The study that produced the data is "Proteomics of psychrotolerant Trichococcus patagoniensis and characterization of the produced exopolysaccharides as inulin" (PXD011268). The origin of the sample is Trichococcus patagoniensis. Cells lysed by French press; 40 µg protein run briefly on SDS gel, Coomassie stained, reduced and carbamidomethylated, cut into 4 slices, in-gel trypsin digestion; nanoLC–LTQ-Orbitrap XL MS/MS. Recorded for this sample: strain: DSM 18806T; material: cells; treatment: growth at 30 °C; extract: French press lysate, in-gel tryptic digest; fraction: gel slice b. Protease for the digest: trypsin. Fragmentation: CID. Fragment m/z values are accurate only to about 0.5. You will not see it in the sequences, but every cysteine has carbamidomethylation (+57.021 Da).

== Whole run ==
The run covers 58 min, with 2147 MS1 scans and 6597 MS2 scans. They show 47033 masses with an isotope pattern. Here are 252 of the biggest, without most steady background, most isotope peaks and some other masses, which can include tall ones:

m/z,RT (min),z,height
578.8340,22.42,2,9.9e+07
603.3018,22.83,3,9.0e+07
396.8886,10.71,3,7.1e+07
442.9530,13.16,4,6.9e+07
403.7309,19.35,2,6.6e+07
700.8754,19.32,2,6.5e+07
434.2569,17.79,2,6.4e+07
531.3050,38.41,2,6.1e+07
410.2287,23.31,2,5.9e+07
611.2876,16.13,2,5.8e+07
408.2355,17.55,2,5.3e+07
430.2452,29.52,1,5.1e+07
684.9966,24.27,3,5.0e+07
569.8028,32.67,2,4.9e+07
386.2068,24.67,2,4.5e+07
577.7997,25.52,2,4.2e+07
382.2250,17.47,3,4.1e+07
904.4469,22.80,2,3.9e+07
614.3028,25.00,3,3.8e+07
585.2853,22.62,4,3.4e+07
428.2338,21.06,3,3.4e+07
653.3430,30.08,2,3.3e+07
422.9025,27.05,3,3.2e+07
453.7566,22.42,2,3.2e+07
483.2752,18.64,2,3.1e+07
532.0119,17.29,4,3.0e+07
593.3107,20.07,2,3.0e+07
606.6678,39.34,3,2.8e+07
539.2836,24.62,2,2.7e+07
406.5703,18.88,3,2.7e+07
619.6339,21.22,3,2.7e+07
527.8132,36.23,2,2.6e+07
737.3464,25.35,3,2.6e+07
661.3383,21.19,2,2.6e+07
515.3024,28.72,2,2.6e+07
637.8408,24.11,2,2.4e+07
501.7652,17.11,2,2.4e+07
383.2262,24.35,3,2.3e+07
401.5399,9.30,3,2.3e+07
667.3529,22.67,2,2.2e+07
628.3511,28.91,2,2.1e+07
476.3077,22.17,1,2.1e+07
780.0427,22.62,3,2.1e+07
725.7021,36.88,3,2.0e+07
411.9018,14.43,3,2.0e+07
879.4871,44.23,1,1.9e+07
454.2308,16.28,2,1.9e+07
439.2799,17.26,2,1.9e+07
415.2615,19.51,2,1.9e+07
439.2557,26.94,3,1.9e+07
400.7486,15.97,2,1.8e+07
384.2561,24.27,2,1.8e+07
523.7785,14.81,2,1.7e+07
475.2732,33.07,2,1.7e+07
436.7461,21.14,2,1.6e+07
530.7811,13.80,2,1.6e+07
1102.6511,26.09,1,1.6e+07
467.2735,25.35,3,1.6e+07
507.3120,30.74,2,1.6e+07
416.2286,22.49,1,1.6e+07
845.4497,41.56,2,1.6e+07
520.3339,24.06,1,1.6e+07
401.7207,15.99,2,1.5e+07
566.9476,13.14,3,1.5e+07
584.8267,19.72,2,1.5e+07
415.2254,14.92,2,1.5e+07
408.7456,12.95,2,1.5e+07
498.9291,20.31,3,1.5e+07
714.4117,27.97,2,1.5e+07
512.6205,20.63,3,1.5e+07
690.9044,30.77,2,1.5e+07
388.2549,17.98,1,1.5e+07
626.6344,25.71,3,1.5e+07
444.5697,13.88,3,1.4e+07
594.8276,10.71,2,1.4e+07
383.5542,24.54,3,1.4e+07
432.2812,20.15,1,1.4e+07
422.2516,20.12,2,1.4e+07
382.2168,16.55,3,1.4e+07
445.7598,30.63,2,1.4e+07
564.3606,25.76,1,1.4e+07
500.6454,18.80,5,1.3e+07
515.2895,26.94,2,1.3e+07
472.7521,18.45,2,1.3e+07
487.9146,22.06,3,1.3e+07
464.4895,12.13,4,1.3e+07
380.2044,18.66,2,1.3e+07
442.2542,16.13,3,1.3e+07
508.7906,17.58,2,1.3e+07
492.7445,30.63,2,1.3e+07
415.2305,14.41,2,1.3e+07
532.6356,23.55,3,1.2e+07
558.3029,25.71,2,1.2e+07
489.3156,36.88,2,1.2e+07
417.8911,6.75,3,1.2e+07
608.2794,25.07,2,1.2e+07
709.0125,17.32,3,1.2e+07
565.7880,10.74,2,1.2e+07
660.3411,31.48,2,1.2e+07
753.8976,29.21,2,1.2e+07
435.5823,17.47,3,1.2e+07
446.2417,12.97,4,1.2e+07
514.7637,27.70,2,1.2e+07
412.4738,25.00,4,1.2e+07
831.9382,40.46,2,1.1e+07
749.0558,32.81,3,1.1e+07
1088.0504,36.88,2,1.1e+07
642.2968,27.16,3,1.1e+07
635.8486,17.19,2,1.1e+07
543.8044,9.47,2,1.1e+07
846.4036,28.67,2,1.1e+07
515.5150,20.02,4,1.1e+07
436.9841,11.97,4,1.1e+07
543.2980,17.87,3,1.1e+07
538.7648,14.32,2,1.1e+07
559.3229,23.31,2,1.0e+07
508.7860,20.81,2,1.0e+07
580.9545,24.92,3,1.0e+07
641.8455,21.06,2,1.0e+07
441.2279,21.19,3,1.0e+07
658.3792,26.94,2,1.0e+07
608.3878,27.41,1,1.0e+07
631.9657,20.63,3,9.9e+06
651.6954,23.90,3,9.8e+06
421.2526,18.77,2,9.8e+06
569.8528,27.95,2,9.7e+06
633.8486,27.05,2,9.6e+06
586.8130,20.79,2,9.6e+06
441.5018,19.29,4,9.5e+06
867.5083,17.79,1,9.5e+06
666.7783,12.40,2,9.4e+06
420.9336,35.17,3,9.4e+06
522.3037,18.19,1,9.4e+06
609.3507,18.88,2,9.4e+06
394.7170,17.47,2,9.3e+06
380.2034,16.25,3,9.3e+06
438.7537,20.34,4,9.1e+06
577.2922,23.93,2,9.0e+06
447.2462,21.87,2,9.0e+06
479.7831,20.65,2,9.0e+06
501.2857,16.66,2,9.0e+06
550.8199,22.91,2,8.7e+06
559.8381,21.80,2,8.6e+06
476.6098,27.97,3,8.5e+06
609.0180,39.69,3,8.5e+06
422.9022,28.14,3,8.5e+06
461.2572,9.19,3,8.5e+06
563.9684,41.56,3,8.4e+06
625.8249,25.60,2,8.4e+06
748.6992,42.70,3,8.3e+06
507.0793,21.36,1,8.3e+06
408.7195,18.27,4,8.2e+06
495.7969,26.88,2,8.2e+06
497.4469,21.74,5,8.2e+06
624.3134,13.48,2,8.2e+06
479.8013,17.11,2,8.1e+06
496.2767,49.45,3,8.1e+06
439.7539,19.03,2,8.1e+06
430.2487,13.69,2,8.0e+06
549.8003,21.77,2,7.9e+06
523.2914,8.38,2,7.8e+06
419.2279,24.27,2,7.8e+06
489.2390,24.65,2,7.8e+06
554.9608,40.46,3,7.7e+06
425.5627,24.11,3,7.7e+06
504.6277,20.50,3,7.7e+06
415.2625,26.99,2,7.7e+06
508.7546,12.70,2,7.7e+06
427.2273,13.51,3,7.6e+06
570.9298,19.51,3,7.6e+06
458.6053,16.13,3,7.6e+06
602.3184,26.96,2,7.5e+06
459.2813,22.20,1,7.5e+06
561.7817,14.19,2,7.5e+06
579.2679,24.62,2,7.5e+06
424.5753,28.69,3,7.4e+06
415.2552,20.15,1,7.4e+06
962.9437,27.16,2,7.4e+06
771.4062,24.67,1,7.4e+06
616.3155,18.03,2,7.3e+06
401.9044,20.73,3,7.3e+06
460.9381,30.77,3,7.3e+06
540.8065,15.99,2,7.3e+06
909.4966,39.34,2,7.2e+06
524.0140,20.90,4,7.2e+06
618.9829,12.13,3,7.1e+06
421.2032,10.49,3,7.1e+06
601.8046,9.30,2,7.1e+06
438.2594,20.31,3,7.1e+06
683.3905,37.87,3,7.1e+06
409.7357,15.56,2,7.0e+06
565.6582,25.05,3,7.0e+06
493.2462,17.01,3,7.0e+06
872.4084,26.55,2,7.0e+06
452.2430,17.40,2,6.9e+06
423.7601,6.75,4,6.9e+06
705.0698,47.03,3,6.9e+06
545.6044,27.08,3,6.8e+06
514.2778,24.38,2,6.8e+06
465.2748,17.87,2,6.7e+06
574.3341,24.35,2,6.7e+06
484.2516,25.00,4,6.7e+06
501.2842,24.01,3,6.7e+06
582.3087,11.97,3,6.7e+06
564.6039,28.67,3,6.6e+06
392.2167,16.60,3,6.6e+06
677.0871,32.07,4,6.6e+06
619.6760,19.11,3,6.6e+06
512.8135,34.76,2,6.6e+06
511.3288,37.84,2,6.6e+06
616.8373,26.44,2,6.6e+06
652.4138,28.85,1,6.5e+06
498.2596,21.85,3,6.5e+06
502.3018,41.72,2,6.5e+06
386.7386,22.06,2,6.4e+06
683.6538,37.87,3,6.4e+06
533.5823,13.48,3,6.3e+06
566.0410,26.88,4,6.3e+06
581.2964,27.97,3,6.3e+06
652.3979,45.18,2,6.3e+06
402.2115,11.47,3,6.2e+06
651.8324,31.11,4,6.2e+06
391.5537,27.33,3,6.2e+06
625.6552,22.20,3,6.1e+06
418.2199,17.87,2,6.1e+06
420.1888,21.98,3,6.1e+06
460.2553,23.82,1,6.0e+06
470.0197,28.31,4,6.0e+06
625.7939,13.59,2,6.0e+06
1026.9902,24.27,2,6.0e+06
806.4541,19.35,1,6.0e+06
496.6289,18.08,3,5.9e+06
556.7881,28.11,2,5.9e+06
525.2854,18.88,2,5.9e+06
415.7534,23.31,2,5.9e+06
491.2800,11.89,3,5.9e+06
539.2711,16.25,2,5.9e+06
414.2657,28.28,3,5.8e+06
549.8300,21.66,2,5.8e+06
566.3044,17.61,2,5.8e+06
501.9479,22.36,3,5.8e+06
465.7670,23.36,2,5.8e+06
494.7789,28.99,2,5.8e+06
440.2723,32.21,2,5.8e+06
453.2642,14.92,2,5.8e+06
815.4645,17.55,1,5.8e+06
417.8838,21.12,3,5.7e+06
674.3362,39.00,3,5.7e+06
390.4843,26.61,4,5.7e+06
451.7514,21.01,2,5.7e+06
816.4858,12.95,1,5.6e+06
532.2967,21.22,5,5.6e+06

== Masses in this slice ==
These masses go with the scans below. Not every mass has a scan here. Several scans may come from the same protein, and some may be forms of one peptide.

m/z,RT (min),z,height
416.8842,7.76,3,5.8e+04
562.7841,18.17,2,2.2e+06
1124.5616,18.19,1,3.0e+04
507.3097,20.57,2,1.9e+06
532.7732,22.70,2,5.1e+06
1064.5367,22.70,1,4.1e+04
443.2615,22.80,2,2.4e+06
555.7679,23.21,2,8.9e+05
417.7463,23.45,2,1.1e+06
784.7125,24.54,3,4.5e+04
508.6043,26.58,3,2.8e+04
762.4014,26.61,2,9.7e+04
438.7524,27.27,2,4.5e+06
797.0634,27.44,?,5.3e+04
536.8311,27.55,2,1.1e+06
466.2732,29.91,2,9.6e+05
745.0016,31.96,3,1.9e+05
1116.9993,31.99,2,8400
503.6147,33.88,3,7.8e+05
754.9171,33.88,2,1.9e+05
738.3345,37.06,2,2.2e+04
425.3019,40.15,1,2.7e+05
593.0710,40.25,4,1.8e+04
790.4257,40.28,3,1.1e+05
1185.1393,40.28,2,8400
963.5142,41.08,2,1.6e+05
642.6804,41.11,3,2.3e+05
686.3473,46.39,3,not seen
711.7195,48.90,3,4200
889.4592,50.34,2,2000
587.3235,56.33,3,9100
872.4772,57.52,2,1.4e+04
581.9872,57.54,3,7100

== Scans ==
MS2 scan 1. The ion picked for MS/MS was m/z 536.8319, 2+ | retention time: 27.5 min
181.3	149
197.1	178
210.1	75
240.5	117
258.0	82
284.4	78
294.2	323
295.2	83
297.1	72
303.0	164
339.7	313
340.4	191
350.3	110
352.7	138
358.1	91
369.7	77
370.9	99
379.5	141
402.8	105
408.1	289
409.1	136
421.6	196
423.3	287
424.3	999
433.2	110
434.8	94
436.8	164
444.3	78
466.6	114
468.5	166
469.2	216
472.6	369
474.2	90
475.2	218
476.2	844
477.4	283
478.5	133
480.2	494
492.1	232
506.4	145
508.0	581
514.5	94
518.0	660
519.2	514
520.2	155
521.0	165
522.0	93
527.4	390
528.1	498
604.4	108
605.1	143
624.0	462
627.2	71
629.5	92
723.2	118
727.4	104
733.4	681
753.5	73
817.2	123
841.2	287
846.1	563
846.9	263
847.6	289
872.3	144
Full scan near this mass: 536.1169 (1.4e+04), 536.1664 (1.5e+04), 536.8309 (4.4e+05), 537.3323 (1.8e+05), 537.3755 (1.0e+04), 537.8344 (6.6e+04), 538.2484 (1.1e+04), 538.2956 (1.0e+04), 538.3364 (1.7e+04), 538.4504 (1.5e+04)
What it could be:
#1 LIIEKPFGR, probability 99%
From: Glucose-6-phosphate 1-dehydrogenase (zwf, A0A2T5ILC9)
Fragment annotation: 210.1 [b2-NH3] | 340.4 [b3] | 469.2 [b4] | 476.2 [y4] | 480.2 [y8++] | 528.1 [precursor-H2O++] | 604.4 [y5] | 733.4 [y6]

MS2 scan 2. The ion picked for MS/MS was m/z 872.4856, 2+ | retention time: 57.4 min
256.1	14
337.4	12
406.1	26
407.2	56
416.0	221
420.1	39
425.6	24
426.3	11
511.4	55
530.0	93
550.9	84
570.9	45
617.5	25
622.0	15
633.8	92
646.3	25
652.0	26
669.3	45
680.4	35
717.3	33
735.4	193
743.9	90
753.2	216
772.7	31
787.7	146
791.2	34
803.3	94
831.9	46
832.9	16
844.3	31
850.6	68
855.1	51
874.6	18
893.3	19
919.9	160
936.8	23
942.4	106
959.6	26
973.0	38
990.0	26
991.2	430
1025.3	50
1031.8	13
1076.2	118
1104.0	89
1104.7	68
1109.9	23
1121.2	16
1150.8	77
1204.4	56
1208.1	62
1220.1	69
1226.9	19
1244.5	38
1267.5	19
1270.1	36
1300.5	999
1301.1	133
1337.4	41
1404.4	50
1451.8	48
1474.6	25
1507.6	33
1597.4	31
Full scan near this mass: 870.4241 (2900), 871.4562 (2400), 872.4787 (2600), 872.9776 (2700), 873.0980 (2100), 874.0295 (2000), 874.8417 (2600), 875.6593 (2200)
What it could be:
#1 LGSWPVLPIFQVMEK, probability 99%
From: Phosphoribosylformylglycinamidine cyclo-ligase (purM, A0A2T5IIF6)
Fragment annotation: 407.2 [y3] | 416.0 [a4] | 426.3 [b4-H2O] | 735.4 [b7-H2O] | 743.9 [y12++] | 753.2 [b7] | 787.7 [y13++] | 850.6 [b8] | 991.2 [y8] | 1104.7 [y9] | 1300.5 [y11] | 1451.8 [b13-NH3]

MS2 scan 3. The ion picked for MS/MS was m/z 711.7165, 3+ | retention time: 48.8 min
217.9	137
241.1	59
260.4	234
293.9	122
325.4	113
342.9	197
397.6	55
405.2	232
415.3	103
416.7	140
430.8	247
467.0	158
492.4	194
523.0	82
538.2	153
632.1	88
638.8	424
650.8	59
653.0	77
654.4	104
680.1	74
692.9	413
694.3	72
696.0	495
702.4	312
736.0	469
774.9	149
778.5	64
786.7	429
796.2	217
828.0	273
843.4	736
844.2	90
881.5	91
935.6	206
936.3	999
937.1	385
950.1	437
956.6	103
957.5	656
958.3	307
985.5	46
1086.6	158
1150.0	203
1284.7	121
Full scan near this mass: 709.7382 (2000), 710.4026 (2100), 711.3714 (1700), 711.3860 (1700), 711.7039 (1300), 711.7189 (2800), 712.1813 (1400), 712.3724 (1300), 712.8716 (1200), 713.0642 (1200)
What it could be: unassigned

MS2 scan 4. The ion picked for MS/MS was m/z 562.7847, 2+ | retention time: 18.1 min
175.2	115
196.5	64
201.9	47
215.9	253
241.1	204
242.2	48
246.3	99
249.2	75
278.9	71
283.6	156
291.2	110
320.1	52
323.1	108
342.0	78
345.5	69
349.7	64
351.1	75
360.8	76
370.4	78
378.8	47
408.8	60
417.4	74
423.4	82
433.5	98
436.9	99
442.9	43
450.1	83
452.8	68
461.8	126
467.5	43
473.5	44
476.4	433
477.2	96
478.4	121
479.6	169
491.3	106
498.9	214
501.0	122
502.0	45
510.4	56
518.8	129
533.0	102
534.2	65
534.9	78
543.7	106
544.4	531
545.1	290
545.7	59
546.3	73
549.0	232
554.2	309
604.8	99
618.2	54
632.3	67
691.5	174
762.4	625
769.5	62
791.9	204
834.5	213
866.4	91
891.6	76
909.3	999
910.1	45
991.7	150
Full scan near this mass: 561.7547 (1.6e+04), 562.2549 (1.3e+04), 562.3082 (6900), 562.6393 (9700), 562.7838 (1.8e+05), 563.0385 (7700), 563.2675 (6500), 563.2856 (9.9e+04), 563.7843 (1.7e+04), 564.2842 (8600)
What it could be:
#1 SQFAGTEISGK, probability 99%
From: D-3-phosphoglycerate dehydrogenase (C8U37_105167, A0A2T5IN82)
Fragment annotation: 291.2 [y3] | 417.4 [b4-NH3] | 491.3 [b5] | 554.2 [precursor-H2O++] | 691.5 [y7] | 762.4 [y8] | 834.5 [b8] | 891.6 [y9-H2O]

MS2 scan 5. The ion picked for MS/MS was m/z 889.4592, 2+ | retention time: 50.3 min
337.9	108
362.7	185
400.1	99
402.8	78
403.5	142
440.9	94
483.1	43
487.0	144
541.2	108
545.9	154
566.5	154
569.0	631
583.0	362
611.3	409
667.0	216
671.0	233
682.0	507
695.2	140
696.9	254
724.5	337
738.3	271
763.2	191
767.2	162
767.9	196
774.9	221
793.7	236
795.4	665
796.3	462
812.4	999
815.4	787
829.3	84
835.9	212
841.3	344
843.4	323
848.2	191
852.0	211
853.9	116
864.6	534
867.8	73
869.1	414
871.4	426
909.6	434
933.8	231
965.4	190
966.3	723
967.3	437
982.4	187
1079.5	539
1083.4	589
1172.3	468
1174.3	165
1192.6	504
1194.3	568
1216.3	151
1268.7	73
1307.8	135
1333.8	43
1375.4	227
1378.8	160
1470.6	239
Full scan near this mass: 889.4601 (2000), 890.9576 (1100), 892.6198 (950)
What it could be:
#1 VDNAADILGLTEYLDR, probability 99%
From: Carbohydrate ABC transporter ATP-binding protein (CUT1 family) (C8U37_11175, A0A2T5IJI8)
Fragment annotation: 400.1 [b4] | 695.2 [y5] | 812.4 [b8] | 909.6 [y7] | 965.4 [b10-NH3] | 966.3 [y8] | 967.3 [y8 isotope] | 982.4 [b10] | 1079.5 [y9] | 1083.4 [b11] | 1192.6 [y10] | 1307.8 [y11] | 1375.4 [b13] | 1378.8 [y12] | 1470.6 [b14-H2O]

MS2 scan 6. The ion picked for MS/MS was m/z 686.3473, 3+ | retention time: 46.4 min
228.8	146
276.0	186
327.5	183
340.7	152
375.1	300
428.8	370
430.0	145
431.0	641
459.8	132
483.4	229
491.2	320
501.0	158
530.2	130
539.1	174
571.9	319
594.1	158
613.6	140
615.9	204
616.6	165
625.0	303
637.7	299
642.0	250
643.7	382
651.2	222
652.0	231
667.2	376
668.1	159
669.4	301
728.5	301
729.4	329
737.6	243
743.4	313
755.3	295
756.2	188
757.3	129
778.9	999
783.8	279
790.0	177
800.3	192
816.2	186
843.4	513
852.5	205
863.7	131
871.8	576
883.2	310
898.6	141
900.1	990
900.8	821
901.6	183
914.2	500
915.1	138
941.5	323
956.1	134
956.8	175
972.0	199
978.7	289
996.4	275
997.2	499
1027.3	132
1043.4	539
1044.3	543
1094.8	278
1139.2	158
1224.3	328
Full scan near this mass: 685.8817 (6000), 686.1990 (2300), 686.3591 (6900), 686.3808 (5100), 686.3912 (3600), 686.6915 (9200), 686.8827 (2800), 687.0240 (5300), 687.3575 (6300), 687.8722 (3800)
What it could be:
#1 IDSIAQTWAVISEAGNPER, probability 95%
From: Cellobiose phosphorylase (C8U37_11298, A0A2T5IJ39)
Fragment annotation: 571.9 [y11++ or y5] | 643.7 [b12++] | 729.4 [b7] | 743.4 [b14++] | 755.3 [y7-NH3] | 756.2 [y7-NH3 isotope] | 871.8 [y16++]

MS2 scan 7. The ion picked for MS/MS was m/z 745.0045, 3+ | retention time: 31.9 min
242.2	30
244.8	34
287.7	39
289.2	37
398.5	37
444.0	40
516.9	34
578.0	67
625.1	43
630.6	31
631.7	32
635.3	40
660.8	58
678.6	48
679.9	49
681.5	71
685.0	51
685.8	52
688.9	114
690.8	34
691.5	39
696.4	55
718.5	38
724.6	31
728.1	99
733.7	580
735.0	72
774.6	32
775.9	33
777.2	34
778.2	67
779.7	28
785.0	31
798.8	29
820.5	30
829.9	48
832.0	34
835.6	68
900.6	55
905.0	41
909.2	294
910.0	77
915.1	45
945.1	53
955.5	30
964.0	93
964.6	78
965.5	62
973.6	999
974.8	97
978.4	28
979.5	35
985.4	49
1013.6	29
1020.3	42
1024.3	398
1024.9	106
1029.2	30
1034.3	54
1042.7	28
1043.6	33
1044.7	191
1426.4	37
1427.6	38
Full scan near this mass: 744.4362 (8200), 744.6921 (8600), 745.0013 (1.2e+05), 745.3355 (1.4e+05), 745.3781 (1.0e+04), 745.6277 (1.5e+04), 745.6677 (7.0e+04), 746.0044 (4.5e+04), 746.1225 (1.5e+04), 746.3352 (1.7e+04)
What it could be:
#1 WTEFNWSQSYKEKQENE, probability 99%
From: Glucose-6-phosphate 1-dehydrogenase (zwf, A0A2T5ILC9)
Fragment annotation: 578.0 [y9++] | 835.6 [y13++] | 909.2 [y14++] | 973.6 [y15++] | 1024.3 [y16++] | 1043.6 [b16++]

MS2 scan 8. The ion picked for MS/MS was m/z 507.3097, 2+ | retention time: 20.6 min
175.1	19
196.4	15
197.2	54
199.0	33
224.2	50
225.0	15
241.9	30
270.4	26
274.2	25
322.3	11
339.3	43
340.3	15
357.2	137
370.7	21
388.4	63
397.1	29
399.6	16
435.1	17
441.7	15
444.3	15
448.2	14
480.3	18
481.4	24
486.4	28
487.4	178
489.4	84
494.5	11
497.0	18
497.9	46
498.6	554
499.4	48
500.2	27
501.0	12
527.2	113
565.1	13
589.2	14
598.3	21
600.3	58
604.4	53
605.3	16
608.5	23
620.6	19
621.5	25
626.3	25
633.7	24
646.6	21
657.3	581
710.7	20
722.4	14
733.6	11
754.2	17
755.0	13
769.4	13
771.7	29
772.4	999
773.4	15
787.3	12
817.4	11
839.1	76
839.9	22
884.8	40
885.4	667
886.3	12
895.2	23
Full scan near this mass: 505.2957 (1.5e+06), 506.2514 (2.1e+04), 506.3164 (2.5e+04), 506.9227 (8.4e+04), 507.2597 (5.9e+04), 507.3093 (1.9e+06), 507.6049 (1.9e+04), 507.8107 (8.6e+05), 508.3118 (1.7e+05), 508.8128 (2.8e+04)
What it could be:
#1 KIDGIVNVR, probability 99%
From: D-3-phosphoglycerate dehydrogenase (C8U37_105167, A0A2T5IN82)
Fragment annotation: 224.2 [b2-H2O] | 274.2 [y2] | 339.3 [b3-H2O] | 357.2 [b3] | 388.4 [y3] | 397.1 [b4-NH3] | 487.4 [y4] | 498.6 [precursor-H2O++] | 527.2 [b5] | 600.3 [y5] | 626.3 [b6] | 657.3 [y6] | 772.4 [y7] | 773.4 [y7 isotope] | 885.4 [y8] | 886.3 [y8 isotope]

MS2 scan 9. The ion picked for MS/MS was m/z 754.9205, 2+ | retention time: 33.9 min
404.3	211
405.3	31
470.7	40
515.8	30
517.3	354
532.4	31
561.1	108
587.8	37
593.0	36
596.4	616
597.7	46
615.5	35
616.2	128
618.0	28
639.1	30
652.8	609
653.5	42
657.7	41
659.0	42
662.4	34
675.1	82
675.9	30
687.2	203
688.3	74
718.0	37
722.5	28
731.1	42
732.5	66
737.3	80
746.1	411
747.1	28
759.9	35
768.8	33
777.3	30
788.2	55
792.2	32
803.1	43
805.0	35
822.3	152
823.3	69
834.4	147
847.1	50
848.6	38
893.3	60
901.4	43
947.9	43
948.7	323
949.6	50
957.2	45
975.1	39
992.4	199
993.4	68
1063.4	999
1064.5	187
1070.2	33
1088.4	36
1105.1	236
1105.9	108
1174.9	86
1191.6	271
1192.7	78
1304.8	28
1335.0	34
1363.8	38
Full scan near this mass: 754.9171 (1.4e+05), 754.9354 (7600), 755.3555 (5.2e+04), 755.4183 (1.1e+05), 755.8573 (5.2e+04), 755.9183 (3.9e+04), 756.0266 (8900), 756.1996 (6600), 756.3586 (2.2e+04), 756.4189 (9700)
What it could be:
#1 GFIKDNFAVIGTAR, probability 99%
From: Glucose-6-phosphate 1-dehydrogenase (zwf, A0A2T5ILC9)
Fragment annotation: 404.3 [y4] | 405.3 [y4 isotope] | 517.3 [y5] | 532.4 [y10++] | 561.1 [b5] | 596.4 [y11++] | 616.2 [y6] | 652.8 [y12++] | 675.1 [b6] | 687.2 [y7] | 688.3 [y7 isotope] | 746.1 [precursor-H2O++] | 822.3 [b7] | 823.3 [b7 isotope] | 834.4 [y8] | 893.3 [b8] | 948.7 [y9] | 949.6 [y9 isotope] | 992.4 [b9] | 993.4 [b9 isotope] | 1063.4 [y10] | 1064.5 [y10 isotope] | 1191.6 [y11] | 1192.7 [y11 isotope]

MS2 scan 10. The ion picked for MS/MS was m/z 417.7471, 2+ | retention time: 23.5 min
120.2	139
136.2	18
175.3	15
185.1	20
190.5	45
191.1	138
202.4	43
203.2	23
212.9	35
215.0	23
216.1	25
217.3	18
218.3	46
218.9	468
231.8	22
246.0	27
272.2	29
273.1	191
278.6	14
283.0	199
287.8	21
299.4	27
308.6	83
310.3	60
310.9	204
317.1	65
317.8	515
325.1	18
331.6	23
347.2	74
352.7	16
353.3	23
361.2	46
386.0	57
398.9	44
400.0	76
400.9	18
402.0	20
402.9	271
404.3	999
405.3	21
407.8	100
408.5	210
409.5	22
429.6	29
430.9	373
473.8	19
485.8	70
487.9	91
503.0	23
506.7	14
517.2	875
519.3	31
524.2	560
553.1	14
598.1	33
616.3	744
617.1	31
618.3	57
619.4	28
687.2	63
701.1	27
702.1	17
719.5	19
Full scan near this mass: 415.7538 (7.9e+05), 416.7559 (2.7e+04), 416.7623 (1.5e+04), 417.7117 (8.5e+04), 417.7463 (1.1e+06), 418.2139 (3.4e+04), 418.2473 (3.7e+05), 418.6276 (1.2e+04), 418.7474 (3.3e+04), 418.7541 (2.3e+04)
Relative to scan 9, the neutral mass is about 674.35 Da lighter. The peaks in common include that scan's y4, y5, y6 and y7. Shifted by that mass: scan 9's b8 to 218.9 (b2 here), b9 to 317.8 (b3 here).
What it could be:
#1 FAVIGTAR, probability 99%
From: Glucose-6-phosphate 1-dehydrogenase (zwf, A0A2T5ILC9)
Fragment annotation: 191.1 [a2] | 218.9 [b2] | 246.0 [y2] | 308.6 [y6++] | 317.8 [b3] | 347.2 [y3] | 386.0 [y4-H2O] | 404.3 [y4] | 405.3 [y4 isotope] | 408.5 [precursor-H2O++] | 430.9 [b4] | 487.9 [b5] | 517.2 [y5] | 598.1 [y6-H2O] | 616.3 [y6] | 617.1 [y6 isotope] | 687.2 [y7]

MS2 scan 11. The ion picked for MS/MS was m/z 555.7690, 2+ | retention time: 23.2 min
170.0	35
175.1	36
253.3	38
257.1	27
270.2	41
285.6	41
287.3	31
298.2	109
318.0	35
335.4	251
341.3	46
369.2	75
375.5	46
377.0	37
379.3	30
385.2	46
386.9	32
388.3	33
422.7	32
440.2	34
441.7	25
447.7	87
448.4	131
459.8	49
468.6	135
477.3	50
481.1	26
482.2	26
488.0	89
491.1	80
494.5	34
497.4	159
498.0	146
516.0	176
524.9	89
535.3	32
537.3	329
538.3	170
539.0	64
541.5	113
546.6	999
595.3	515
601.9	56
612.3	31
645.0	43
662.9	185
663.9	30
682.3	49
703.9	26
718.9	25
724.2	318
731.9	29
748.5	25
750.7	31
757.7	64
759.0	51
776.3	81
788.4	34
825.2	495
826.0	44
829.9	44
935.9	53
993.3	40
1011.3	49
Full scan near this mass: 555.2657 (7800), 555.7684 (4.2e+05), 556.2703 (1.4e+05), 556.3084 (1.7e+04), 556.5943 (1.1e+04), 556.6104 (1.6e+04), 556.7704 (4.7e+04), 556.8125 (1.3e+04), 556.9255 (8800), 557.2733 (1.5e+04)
What it could be:
#1 VGETEFICR, probability 99%
From: Carbohydrate ABC transporter ATP-binding protein (CUT1 family) (C8U37_11175, A0A2T5IJI8)
Fragment annotation: 175.1 [y1] | 298.2 [y4++] | 318.0 [y2-NH3] | 369.2 [b4-H2O] | 448.4 [y3] | 468.6 [y7-H2O++] | 497.4 [y8-H2O++] | 498.0 [b5-H2O] | 516.0 [b5] | 546.6 [precursor-H2O++] | 595.3 [y4] | 724.2 [y5] | 776.3 [b7] | 825.2 [y6] | 993.3 [y8-H2O] | 1011.3 [y8]

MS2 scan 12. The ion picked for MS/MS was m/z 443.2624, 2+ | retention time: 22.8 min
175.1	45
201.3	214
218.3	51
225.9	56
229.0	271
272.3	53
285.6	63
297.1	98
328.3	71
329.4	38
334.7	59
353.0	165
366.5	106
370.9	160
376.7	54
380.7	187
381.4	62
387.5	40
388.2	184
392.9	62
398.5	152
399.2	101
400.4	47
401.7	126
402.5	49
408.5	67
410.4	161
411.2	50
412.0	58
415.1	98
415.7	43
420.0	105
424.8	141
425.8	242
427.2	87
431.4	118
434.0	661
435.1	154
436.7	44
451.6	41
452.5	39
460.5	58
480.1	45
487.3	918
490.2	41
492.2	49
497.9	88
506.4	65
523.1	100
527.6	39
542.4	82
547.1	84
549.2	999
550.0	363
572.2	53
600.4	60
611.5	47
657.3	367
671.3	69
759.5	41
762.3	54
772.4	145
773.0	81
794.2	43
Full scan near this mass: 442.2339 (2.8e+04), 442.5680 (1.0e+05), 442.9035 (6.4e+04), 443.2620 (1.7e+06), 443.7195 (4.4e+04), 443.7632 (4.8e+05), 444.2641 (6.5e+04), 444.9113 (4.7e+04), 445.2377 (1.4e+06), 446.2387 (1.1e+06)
Relative to scan 8, the neutral mass is about 128.09 Da lighter. Shared peaks include that scan's y3, y4, y5, y6 and y7. Shifted by that mass: that scan's b3 to 229.0 (b2 here), b5 to 399.2 (b4 here).
What it could be:
#1 IDGIVNVR, probability 99%
From: D-3-phosphoglycerate dehydrogenase (C8U37_105167, A0A2T5IN82)
Fragment annotation: 175.1 [y1] | 229.0 [b2] | 388.2 [y3] | 399.2 [b4] | 434.0 [precursor-H2O++] | 487.3 [y4] | 600.4 [y5] | 657.3 [y6] | 772.4 [y7]

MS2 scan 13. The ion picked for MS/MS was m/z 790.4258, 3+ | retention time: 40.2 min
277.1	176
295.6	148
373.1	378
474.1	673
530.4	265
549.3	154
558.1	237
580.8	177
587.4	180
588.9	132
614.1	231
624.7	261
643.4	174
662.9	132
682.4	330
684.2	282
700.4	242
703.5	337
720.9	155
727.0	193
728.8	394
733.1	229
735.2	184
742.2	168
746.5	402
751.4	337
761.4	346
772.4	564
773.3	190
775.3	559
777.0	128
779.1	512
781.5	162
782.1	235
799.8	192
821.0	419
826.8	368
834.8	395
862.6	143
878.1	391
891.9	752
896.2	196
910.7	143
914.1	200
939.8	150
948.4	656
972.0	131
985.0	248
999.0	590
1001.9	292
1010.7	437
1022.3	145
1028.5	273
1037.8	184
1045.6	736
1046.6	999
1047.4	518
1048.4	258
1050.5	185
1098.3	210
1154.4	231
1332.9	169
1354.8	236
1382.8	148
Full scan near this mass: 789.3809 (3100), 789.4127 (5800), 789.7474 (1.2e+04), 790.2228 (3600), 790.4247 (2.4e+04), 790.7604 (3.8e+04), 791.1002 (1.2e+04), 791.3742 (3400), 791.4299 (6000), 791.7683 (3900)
What it could be:
#1 LSDKVAGIEDQELGDVLLTPTR, probability 99%
From: Phosphoribosylformylglycinamidine cyclo-ligase (purM, A0A2T5IIF6)
Fragment annotation: 373.1 [y3] | 474.1 [y4] | 587.4 [y5] | 614.1 [b6] | 643.4 [b12++ or a7] | 700.4 [y6] | 728.8 [y13++ or b14++] | 777.0 [b15-H2O++] | 781.5 [y7-H2O] | 878.1 [y16++] | 891.9 [b17++] | 914.1 [y17++] | 948.4 [b18++] | 999.0 [b19++] | 1028.5 [b10] | 1098.3 [b21++]

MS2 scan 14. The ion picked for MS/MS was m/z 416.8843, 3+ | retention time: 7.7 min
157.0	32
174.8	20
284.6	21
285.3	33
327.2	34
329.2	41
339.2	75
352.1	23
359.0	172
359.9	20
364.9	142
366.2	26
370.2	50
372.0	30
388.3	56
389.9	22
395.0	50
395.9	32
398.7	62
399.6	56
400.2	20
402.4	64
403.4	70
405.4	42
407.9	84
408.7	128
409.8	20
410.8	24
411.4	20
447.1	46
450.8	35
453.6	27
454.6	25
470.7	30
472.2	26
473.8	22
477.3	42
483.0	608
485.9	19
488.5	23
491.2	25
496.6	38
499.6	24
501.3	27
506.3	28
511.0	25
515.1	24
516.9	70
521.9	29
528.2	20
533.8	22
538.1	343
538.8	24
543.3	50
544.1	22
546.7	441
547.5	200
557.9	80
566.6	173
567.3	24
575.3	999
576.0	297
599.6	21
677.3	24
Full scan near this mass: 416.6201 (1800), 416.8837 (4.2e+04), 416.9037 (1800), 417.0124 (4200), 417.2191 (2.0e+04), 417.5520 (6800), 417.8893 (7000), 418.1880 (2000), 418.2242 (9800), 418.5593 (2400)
What it could be:
#1 VGQGTEM[Oxidation]KNIR, probability 99%
From: Glucose-6-phosphate 1-dehydrogenase (zwf, A0A2T5ILC9)
Fragment annotation: 364.9 [y9+++] | 483.0 [y8++] | 538.1 [b10++] | 546.7 [y9++] | 566.6 [y10-H2O++ or y10-NH3++] | 575.3 [y10++] | 677.3 [y5]

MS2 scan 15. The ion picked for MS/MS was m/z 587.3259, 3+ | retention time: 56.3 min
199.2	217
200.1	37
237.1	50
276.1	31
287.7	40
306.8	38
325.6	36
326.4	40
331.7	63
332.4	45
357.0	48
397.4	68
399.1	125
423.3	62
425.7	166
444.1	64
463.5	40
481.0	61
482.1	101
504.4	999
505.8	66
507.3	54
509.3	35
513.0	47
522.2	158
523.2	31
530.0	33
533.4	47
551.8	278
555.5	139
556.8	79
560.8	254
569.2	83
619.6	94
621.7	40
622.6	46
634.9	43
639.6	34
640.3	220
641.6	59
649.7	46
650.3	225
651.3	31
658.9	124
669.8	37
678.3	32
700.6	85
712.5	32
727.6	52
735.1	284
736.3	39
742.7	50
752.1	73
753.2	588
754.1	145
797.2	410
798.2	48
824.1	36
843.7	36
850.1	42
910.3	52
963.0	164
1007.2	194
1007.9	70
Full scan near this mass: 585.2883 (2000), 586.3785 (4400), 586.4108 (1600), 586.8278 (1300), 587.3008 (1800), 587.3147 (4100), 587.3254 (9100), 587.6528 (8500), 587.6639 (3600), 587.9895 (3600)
What it could be:
#1 LGSWPVLPIFQVM[Oxidation]EK, probability 99%
From: Phosphoribosylformylglycinamidine cyclo-ligase (purM, A0A2T5IIF6)
Fragment annotation: 276.1 [y2] | 399.1 [y6++] | 425.7 [b8++] | 444.1 [b4] | 482.1 [b9++] | 504.4 [y8++] | 522.2 [y4] | 551.8 [y9-H2O++] | 555.5 [b10++] | 560.8 [y9++] | 619.6 [b11++] | 640.3 [b6] | 650.3 [y5] | 651.3 [y5 isotope] | 658.9 [y11++] | 753.2 [b7] | 754.1 [b7 isotope] | 797.2 [y6] | 798.2 [y6 isotope] | 910.3 [y7] | 1007.2 [y8]

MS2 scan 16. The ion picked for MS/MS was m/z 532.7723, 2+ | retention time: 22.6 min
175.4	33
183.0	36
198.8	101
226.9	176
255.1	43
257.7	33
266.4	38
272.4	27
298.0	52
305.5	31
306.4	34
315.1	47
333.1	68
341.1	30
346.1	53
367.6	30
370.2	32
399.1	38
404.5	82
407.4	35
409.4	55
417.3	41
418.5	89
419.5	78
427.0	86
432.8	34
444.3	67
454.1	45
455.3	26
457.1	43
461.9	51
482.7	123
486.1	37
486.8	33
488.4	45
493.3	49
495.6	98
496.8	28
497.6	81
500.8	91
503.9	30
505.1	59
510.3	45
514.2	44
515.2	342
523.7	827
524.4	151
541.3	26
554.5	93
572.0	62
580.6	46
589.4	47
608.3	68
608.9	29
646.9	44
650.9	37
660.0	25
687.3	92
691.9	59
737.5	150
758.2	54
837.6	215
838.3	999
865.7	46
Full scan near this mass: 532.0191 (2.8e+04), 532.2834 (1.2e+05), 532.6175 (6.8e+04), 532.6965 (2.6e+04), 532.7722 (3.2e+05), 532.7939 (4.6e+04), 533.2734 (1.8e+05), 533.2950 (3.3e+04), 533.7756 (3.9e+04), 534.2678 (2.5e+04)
What it could be:
#1 LITEDGFNR, probability 95%
From: Glucose-6-phosphate 1-dehydrogenase (zwf, A0A2T5ILC9)
Fragment annotation: 226.9 [b2] | 457.1 [b4] | 493.3 [y4] | 523.7 [precursor-H2O++] | 608.3 [y5] | 737.5 [y6] | 758.2 [b7-H2O] | 838.3 [y7]

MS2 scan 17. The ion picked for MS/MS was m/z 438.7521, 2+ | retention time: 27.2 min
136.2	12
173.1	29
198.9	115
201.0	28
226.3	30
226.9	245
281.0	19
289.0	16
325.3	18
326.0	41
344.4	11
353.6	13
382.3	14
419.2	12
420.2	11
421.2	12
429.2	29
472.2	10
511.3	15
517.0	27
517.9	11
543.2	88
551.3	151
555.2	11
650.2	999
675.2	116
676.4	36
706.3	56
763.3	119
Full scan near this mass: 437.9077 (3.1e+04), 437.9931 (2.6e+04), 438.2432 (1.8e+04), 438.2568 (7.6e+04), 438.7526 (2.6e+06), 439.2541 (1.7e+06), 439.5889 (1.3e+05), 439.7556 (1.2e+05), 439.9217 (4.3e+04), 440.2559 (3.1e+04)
What it could be:
#1 ILVDNFR, probability 80%
From: Glucose-6-phosphate 1-dehydrogenase (zwf, A0A2T5ILC9), if the peptide is right
Fragment annotation: 198.9 [a2] | 226.9 [b2] | 326.0 [b3] | 551.3 [y4] | 650.2 [y5] | 763.3 [y6]

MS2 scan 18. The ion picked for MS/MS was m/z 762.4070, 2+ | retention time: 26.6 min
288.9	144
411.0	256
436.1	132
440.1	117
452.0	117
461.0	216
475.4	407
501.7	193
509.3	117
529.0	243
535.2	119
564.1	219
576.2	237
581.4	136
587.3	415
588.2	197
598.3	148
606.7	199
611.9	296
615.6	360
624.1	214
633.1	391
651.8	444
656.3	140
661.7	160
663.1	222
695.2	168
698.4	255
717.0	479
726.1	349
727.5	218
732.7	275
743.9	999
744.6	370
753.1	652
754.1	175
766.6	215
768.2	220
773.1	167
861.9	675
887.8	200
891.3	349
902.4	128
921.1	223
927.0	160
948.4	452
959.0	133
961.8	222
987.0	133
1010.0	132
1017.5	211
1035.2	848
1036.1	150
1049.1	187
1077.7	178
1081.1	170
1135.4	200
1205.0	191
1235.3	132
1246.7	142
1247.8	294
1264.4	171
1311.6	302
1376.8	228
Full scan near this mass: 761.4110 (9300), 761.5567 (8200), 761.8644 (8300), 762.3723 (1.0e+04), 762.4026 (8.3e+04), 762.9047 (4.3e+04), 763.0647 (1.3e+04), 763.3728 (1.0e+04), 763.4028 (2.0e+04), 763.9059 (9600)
What it could be:
#1 VLYISGEESASQIK, probability 99%
From: DNA repair protein RadA (radA, A0A2T5IJI1)
Fragment annotation: 576.2 [b5] | 633.1 [y6 or b6] | 656.3 [y12++] | 753.1 [precursor-H2O++] | 891.3 [y8] | 948.4 [y9] | 1035.2 [y10] | 1036.1 [y10 isotope] | 1264.4 [b12] | 1311.6 [y12]

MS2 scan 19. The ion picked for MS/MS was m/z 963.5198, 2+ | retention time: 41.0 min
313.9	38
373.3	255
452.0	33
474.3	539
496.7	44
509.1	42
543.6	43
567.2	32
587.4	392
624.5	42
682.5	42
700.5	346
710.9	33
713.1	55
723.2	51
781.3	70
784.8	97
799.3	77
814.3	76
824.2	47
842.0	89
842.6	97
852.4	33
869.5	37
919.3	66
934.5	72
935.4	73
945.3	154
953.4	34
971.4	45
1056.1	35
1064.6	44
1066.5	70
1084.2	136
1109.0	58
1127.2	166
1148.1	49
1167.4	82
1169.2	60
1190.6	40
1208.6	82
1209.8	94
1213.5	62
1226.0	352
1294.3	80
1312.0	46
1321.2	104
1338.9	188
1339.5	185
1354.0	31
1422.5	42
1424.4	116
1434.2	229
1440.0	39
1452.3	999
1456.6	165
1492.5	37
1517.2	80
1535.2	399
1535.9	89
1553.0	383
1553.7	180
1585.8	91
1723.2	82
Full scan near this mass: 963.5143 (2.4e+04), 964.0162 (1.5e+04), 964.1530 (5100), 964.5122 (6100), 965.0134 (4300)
Compared with scan 13, this peptide measures about 443.23 Da lighter. The peaks in common include that scan's y3, y4, y5 and y6.
What it could be:
#1 VAGIEDQELGDVLLTPTR, probability 99%
From: Phosphoribosylformylglycinamidine cyclo-ligase (purM, A0A2T5IIF6)
Fragment annotation: 373.3 [y3] | 452.0 [b5-H2O] | 474.3 [y4] | 567.2 [b6-H2O] | 587.4 [y5] | 700.5 [y6] | 713.1 [b7] | 781.3 [y7-H2O] | 799.3 [y7] | 814.3 [a8] | 824.2 [b8-H2O] | 842.0 [b8] | 869.5 [y16-H2O++] | 953.4 [y9-H2O] | 971.4 [y9] | 1066.5 [y10-H2O] | 1127.2 [b11] | 1208.6 [b12-H2O] | 1213.5 [y11] | 1339.5 [b13] | 1456.6 [y13] | 1535.9 [b15-H2O] | 1553.7 [b15] | 1585.8 [y14]

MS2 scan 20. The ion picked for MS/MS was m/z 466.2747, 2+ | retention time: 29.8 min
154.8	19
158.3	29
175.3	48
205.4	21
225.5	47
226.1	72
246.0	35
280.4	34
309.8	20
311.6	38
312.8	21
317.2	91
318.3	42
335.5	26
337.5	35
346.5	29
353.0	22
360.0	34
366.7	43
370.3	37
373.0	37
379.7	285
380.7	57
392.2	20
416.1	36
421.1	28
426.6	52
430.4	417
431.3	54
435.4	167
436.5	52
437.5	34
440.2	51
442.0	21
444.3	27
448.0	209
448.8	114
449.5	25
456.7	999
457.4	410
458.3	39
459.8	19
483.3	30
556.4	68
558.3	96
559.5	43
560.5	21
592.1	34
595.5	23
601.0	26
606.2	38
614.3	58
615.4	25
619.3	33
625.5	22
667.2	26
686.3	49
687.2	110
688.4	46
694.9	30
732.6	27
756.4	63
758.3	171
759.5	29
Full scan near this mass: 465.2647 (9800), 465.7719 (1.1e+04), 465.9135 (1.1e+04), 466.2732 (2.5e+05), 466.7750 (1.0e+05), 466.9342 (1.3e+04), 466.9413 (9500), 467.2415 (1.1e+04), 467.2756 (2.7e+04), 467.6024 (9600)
What it could be:
#1 [Acetyl]-MAKKNAVK, probability 99%
From: DNA repair protein RadA (radA, A0A2T5IJI1)
Fragment annotation: 246.0 [y2] | 317.2 [y3] | 373.0 [b3] | 379.7 [y7++] | 457.4 [precursor-H2O++] | 483.3 [b4-H2O] | 686.3 [b6] | 687.2 [y6] | 688.4 [y6 isotope] | 758.3 [y7] | 759.5 [y7 isotope]

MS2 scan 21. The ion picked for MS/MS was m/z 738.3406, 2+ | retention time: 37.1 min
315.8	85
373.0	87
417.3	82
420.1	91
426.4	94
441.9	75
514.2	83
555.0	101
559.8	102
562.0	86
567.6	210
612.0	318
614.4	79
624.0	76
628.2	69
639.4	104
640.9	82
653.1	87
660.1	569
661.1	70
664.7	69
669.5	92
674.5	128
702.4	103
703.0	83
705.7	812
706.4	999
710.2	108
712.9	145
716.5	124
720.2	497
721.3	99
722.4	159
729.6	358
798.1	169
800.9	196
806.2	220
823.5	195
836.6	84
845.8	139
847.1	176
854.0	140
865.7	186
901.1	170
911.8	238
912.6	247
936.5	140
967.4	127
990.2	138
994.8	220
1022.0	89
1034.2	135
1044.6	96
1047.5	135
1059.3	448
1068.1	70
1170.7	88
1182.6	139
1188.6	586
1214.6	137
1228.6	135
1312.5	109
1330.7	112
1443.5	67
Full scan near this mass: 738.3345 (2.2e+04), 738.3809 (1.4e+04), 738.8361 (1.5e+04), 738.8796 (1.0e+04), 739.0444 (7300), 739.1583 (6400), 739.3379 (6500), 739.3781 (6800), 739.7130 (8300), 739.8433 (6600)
What it could be:
#1 WTEFNWSQSYK, probability 98%
From: Glucose-6-phosphate 1-dehydrogenase (zwf, A0A2T5ILC9)
Fragment annotation: 612.0 [y5] | 660.1 [b5-H2O] | 729.6 [precursor-H2O++] | 798.1 [y6] | 847.1 [b6-NH3] | 1059.3 [y8] | 1188.6 [y9]

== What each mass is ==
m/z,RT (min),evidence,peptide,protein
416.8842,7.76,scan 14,VGQGTEM[Oxidation]KNIR,zwf
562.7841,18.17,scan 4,SQFAGTEISGK,D-3-phosphoglycerate dehydrogenase (A0A2T5IN82)
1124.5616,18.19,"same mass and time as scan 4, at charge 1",SQFAGTEISGK,D-3-phosphoglycerate dehydrogenase (A0A2T5IN82)
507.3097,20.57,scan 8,KIDGIVNVR,D-3-phosphoglycerate dehydrogenase (A0A2T5IN82)
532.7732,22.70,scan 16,LITEDGFNR,zwf
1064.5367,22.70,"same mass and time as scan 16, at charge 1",LITEDGFNR,zwf
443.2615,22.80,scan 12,IDGIVNVR,D-3-phosphoglycerate dehydrogenase (A0A2T5IN82)
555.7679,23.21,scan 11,VGETEFICR,Carbohydrate ABC transporter ATP-binding protein (CUT1 family) (A0A2T5IJI8)
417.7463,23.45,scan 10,FAVIGTAR,zwf
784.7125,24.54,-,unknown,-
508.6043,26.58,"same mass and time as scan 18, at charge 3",VLYISGEESASQIK,radA
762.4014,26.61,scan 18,VLYISGEESASQIK,radA
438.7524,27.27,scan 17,ILVDNFR (uncertain),"zwf, if the peptide is right"
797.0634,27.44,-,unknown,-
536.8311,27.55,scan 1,LIIEKPFGR,zwf
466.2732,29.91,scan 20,[Acetyl]-MAKKNAVK,radA
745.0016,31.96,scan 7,WTEFNWSQSYKEKQENE,zwf
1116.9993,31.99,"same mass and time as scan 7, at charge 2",WTEFNWSQSYKEKQENE,zwf
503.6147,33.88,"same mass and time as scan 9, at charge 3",GFIKDNFAVIGTAR,zwf
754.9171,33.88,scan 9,GFIKDNFAVIGTAR,zwf
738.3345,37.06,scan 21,WTEFNWSQSYK,zwf
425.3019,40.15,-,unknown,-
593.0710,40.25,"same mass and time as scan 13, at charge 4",LSDKVAGIEDQELGDVLLTPTR,purM
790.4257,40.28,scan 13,LSDKVAGIEDQELGDVLLTPTR,purM
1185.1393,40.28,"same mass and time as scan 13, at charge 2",LSDKVAGIEDQELGDVLLTPTR,purM
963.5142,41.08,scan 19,VAGIEDQELGDVLLTPTR,purM
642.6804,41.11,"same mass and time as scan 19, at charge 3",VAGIEDQELGDVLLTPTR,purM
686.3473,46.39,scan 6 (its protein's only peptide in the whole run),IDSIAQTWAVISEAGNPER,Cellobiose phosphorylase (A0A2T5IJ39) (rests on one peptide)
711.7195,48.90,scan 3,unknown,-
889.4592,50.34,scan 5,VDNAADILGLTEYLDR,Carbohydrate ABC transporter ATP-binding protein (CUT1 family) (A0A2T5IJI8)
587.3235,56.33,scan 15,LGSWPVLPIFQVM[Oxidation]EK,purM
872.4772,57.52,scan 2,LGSWPVLPIFQVMEK,purM
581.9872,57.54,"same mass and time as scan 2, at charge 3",LGSWPVLPIFQVMEK,purM

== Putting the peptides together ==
- Scans 1, 7, 9, 10, 14, 16 and 21: 7 peptides of Glucose-6-phosphate 1-dehydrogenase (zwf, A0A2T5ILC9). These scans cover residues 34-47, 136-153, 394-404 and 490-506 of its 506 residues. Scan 17 may belong here too.
- Scans 2, 13, 15 and 19: 3 peptides of Phosphoribosylformylglycinamidine cyclo-ligase (purM, A0A2T5IIF6). These scans cover residues 206-227 and 271-285 of its 349 residues.
- Scans 4, 8 and 12: 3 peptides of D-3-phosphoglycerate dehydrogenase (C8U37_105167, A0A2T5IN82). These scans cover residues 125-135 and 377-385 of its 389 residues.
- Scans 5 and 11: 2 peptides of Carbohydrate ABC transporter ATP-binding protein (CUT1 family) (C8U37_11175, A0A2T5IJI8). These scans cover residues 116-131 and 325-333 of its 369 residues.
- Scans 18 and 20: 2 peptides of DNA repair protein RadA (radA, A0A2T5IJI1). These scans cover residues 1-8 and 122-135 of its 460 residues.